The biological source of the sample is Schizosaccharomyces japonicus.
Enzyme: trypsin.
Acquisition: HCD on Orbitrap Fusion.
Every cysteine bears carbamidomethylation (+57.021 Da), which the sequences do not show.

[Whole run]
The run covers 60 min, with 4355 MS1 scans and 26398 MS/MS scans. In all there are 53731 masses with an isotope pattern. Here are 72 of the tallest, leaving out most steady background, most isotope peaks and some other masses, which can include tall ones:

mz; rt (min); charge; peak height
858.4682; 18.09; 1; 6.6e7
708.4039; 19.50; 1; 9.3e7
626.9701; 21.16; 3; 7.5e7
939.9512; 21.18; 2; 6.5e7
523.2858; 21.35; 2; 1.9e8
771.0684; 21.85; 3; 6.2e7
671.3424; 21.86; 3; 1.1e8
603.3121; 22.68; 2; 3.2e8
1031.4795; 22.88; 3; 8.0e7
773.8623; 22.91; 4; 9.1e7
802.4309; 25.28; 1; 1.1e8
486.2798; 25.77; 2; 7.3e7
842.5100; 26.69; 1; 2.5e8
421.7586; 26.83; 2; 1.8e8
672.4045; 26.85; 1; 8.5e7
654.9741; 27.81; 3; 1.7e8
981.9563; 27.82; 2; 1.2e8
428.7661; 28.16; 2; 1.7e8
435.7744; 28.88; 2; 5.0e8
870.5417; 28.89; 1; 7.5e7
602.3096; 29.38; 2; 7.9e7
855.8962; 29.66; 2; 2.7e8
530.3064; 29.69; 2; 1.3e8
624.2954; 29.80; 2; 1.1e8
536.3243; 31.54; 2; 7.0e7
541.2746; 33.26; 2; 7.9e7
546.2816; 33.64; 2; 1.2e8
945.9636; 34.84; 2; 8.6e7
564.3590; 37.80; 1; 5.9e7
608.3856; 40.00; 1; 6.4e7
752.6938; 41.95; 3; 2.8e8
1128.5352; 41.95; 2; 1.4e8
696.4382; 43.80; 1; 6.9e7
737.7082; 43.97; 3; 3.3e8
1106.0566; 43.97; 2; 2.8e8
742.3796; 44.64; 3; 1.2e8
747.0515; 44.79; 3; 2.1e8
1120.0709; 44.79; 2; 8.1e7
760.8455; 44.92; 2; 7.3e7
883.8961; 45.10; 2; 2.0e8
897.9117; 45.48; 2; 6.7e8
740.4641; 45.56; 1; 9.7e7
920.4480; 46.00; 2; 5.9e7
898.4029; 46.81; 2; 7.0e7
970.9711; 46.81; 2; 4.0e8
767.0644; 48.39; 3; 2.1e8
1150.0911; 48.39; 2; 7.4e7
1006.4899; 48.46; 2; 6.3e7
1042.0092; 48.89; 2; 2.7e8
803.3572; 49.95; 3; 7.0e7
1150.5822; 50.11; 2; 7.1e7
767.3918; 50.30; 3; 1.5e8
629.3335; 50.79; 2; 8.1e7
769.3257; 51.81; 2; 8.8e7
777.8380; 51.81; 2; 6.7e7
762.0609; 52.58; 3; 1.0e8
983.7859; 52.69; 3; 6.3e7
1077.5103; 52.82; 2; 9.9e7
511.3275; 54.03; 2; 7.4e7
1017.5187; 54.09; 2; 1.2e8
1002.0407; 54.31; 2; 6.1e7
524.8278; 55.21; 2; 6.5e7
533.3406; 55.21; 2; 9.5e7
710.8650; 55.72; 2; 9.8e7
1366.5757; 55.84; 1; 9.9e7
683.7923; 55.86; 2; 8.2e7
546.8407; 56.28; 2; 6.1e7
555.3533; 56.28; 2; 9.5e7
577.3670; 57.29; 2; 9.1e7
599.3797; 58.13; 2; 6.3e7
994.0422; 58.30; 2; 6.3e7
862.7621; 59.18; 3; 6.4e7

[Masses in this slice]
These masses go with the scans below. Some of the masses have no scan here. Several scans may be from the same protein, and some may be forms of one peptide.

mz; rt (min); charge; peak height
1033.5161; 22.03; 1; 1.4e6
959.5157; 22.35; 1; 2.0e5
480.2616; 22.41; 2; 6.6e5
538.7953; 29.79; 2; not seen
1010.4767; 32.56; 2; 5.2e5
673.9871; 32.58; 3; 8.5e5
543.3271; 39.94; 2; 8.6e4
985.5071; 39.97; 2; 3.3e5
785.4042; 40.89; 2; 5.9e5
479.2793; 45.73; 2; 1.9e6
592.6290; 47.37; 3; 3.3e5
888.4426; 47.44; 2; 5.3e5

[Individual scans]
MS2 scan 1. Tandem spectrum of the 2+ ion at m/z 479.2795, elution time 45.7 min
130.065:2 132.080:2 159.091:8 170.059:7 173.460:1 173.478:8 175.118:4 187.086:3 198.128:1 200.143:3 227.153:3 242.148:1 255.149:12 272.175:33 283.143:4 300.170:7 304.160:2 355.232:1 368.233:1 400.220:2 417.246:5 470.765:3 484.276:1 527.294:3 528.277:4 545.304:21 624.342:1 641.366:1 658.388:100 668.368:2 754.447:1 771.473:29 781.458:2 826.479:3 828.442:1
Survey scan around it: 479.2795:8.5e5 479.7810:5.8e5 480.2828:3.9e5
Peaks accounted for: 175.118 (y1 +R), 304.160 (y2 +E), 417.246 (y3 +I), 545.304 (y4 +Q), 658.388 (y5 +L), 771.473 (y6 +I), 300.170 (b2 +WI), 400.220 (y3-NH3), 527.294 (y4-H2O), 528.277 (y4-NH3), 641.366 (y5-NH3), 754.447 (y6-NH3), 272.175 (a2), 470.765 (p-NH3++), 242.148 (int LQ), 355.232 (int ILQ), 484.276 (int LQIE), 159.091 (imm(W))
Assignment: WILQIER
Match probability: 0.99
Protein: 60S ribosomal protein L26 (rpl26, B6JWZ6)

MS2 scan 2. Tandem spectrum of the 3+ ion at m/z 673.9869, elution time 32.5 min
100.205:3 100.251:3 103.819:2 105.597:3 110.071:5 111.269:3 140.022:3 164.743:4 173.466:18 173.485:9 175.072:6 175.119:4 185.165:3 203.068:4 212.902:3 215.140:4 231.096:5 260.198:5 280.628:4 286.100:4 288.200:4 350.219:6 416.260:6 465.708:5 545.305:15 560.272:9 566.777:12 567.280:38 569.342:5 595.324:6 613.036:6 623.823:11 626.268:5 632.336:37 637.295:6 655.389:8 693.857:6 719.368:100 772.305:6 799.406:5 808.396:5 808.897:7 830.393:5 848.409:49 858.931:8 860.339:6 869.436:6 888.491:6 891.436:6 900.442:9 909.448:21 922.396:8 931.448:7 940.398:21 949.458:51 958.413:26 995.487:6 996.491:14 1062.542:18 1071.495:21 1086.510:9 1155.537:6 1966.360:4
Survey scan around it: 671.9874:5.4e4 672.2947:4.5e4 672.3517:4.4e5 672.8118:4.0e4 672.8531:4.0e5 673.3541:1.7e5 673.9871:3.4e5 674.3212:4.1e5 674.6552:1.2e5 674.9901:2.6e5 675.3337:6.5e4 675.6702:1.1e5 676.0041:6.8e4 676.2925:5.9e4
Peaks accounted for: 175.119 (y1 +R), 288.200 (y2 +L), 416.260 (y3 +Q), 545.305 (y4 +E), 632.336 (y5 +S), 719.368 (y6 +S), 848.409 (y7 +E), 949.458 (y8 +T), 1062.542 (y9 +L), 808.396 (y14++), 858.931 (y15++ +T), 909.448 (y16++ +T), 203.068 (b2 +DS), 772.305 (b7), 958.413 (b9 +SV), 1071.495 (b10 +L), 830.393 (y7-H2O), 931.448 (y8-H2O), 900.442 (y16-H2O++), 286.100 (b3-H2O), 940.398 (b9-H2O), 175.072 (a2), 215.140 (int LT), 231.096 (int TE), 110.071 (imm(H)), 808.897 (y14++ isotope)
Assignment: DSTTTEHSVLTESSEQLR
Match probability: 0.99
Protein: ATP-dependent RNA helicase Prp22 (prp22, B6K8E7)

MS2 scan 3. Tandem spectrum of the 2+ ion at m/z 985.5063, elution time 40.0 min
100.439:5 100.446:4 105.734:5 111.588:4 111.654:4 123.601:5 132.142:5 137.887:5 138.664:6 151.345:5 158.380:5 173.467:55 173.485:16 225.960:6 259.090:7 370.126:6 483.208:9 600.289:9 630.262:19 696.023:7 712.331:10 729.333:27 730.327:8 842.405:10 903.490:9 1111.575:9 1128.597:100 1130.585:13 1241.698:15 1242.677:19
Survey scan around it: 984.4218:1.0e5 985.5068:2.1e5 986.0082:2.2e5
Peaks accounted for: 903.490 (y9), 1128.597 (y11 +PQ), 1241.698 (y12 +L), 630.262 (b5), 729.333 (b6 +V), 842.405 (b7 +L), 1111.575 (y11-NH3), 483.208 (b4-H2O), 259.090 (int EE)
Assignment: ELEEEVLPQSGNLNTVAK
Match probability: 0.60
Protein: assimilatory sulfite reductase (NADPH) (met10, B6JYM7), if the peptide is right

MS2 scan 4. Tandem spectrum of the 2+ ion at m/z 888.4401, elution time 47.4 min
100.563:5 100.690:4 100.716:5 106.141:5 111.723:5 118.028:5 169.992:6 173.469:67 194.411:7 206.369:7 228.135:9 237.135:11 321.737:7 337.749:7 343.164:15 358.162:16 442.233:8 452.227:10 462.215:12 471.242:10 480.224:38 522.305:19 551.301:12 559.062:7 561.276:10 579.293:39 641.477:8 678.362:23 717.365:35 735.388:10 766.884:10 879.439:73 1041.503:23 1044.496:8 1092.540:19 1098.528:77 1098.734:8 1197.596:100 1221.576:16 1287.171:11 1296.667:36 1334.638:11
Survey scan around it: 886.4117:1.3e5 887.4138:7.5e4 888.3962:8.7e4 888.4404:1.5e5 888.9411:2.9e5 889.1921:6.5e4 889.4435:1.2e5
Peaks accounted for: 522.305 (y4), 1041.503 (y9), 1098.528 (y10 +G), 1197.596 (y11 +V), 1296.667 (y12 +V), 717.365 (y13++ +H), 343.164 (b3 +ENV), 480.224 (b4 +H), 579.293 (b5 +V), 678.362 (b6 +V), 735.388 (b7 +G), 462.215 (b4-H2O), 561.276 (b5-H2O), 452.227 (b9-H2O++), 551.301 (a5), 879.439 (p-H2O++), 237.135 (int VH)
Assignment: ENVHVVGGEFADSFLR
Match probability: 0.90
Protein: ATP-dependent RNA helicase Prp22 (prp22, B6K8E7)

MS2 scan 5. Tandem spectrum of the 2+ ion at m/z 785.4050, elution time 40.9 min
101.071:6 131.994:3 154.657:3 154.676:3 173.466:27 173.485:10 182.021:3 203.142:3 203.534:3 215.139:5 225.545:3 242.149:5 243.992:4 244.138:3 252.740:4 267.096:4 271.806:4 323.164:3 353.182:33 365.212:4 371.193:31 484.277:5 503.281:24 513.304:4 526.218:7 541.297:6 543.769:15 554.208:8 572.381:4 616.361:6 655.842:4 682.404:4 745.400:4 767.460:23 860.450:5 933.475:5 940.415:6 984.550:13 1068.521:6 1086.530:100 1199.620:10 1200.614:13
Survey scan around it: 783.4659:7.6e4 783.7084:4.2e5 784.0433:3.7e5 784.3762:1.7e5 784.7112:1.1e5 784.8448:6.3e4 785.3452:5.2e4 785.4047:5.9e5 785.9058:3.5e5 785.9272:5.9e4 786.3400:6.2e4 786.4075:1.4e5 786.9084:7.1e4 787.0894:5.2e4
Peaks accounted for: 503.281 (y5), 616.361 (y6 +L), 745.400 (y7 +E), 1086.530 (y10 +PED), 543.769 (y10++), 1199.620 (y11 +L), 371.193 (b3 +ELQ), 484.277 (b4 +L), 1068.521 (y10-H2O), 353.182 (b3-H2O), 215.139 (a2), 242.149 (int LQ), 101.071 (imm(Q)), 1200.614 (y11 isotope)
Assignment: ELQLPEDELPTSAK
Match probability: 0.90
Protein: assimilatory sulfite reductase (NADPH) (met10, B6JYM7)

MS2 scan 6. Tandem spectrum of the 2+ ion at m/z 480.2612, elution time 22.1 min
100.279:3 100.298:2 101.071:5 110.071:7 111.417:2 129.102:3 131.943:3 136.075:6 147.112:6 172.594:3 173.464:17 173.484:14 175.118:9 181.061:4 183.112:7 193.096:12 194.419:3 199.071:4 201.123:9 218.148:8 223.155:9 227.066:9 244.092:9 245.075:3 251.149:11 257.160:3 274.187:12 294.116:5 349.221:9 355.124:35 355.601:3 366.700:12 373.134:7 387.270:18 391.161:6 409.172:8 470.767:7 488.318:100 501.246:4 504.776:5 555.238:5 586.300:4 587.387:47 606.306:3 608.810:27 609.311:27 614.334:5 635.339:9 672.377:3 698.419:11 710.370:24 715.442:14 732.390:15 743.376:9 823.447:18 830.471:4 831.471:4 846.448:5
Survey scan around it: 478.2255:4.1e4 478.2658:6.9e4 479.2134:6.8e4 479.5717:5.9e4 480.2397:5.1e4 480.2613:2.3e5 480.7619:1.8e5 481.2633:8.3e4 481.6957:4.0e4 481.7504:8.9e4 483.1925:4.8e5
Peaks accounted for: 175.118 (y1 +R), 274.187 (y2 +V), 387.270 (y3 +I), 488.318 (y4 +T), 587.387 (y5 +V), 715.442 (y6 +Q), 830.471 (y7 +D), 245.075 (b2 +ED), 373.134 (b3 +Q), 257.160 (y2-NH3), 698.419 (y6-NH3), 349.221 (y6-H2O++), 227.066 (b2-H2O), 355.124 (b3-H2O), 555.238 (b5-H2O), 183.112 (int VT-H2O), 201.123 (int VT), 244.092 (int DQ), 101.071 (imm(Q)), 831.471 (y7 isotope)
Assignment: EDQVTIVR
Match probability: 0.99
Protein: 60S ribosomal protein L26 (rpl26, B6JWZ6)

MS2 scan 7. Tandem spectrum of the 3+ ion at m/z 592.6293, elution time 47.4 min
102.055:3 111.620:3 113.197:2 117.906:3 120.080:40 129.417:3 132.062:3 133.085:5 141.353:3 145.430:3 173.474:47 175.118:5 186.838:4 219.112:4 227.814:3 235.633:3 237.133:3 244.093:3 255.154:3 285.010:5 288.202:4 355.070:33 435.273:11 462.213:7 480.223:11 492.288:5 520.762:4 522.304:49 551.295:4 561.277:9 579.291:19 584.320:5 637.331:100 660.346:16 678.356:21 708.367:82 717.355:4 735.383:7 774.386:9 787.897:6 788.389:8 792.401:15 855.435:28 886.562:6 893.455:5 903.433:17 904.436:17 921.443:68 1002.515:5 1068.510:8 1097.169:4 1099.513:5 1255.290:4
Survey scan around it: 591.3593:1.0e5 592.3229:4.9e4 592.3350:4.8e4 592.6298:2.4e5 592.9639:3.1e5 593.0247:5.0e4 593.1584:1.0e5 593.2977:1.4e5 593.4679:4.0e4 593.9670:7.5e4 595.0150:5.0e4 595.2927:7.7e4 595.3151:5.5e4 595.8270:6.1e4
Same neutral mass as scan 4, at another charge and at about the same time. The peaks in common include that scan's b4, b5, b6, b7, y4 and y13++.
Peaks accounted for: 175.118 (y1 +R), 288.202 (y2 +L), 435.273 (y3 +F), 522.304 (y4 +S), 637.331 (y5 +D), 708.367 (y6 +A), 855.435 (y7 +F), 717.355 (y13++), 244.093 (b2 +EN), 480.223 (b4 +VH), 579.291 (b5 +V), 678.356 (b6 +V), 735.383 (b7 +G), 792.401 (b8 +G), 921.443 (b9 +E), 1068.510 (b10 +F), 462.213 (b4-H2O), 561.277 (b5-H2O), 660.346 (b6-H2O), 774.386 (b8-H2O), 903.433 (b9-H2O), 102.055 (a1), 551.295 (a5), 219.112 (int FA), 237.133 (int VH), 120.080 (imm(F)), 904.436 (b9-H2O isotope)
Assignment: ENVHVVGGEFADSFLR
Match probability: 0.99
Protein: ATP-dependent RNA helicase Prp22 (prp22, B6K8E7)

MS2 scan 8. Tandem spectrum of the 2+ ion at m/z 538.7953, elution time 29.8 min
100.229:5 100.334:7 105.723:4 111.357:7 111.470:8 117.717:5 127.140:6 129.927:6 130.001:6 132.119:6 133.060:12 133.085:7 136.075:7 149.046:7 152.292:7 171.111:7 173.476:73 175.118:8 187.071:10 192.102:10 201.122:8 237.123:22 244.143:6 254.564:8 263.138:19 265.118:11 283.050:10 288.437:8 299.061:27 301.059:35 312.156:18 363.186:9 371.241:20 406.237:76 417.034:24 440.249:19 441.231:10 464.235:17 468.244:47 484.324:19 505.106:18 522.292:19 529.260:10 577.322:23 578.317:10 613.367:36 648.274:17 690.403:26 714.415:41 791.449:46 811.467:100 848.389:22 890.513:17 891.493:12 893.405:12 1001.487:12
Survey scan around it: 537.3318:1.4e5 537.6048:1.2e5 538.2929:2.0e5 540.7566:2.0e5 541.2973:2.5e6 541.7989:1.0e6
Peaks accounted for: 363.186 (y3 +SEK), 464.235 (y4 +T), 577.322 (y5 +L), 690.403 (y6 +I), 791.449 (y7 +T), 890.513 (y8 +V), 187.071 (b2 +AD), 613.367 (b6), 714.415 (b7 +T)
Assignment: ADVTILTSEK
Match probability: 0.95
Protein: assimilatory sulfite reductase (NADPH) (met10, B6JYM7)

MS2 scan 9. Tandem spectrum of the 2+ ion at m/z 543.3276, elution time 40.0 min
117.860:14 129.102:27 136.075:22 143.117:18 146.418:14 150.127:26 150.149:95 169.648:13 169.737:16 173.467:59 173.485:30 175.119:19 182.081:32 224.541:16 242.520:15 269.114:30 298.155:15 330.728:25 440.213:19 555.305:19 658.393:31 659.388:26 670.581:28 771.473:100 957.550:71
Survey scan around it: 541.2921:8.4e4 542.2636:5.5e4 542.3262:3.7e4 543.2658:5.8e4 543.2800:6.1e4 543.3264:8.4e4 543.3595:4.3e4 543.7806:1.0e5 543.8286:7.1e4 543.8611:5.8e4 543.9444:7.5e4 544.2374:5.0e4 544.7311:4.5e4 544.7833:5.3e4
Against scan 1, this peptide measures about 128.10 Da heavier. Recurring here: that scan's y1, y5 and y6.
Peaks accounted for: 175.119 (y1 +R), 658.393 (y5), 771.473 (y6 +I), 957.550 (y7 +W), 298.155 (b2-NH3)
Assignment: KWILQIER
Match probability: 0.95
Protein: 60S ribosomal protein L26 (rpl26, B6JWZ6)

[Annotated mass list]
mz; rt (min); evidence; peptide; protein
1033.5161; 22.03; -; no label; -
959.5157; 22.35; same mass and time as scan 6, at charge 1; EDQVTIVR; rpl26
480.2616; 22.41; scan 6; EDQVTIVR; rpl26
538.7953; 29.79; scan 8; ADVTILTSEK; met10
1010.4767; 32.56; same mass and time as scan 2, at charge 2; DSTTTEHSVLTESSEQLR; prp22
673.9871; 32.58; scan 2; DSTTTEHSVLTESSEQLR; prp22
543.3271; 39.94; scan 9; KWILQIER; rpl26
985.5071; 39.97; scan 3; ELEEEVLPQSGNLNTVAK (uncertain); met10, if the peptide is right
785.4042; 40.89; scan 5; ELQLPEDELPTSAK; met10
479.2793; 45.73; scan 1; WILQIER; rpl26
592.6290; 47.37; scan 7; ENVHVVGGEFADSFLR; prp22
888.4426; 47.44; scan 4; ENVHVVGGEFADSFLR; prp22

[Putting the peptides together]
- Scans 1, 6 and 9: 3 peptides of 60S ribosomal protein L26 (rpl26, B6JWZ6). These scans cover residues 52-59 and 76-83 of its 126 residues.
- Scans 2, 4 and 7: 2 peptides of ATP-dependent RNA helicase Prp22 (prp22, B6K8E7). These scans cover residues 50-65 and 96-113 of its 781 residues.
- Scans 5 and 8: 2 peptides of assimilatory sulfite reductase (NADPH) (met10, B6JYM7). These scans cover residues 430-439 and 560-573 of its 1005 residues. Scan 3 may belong here too.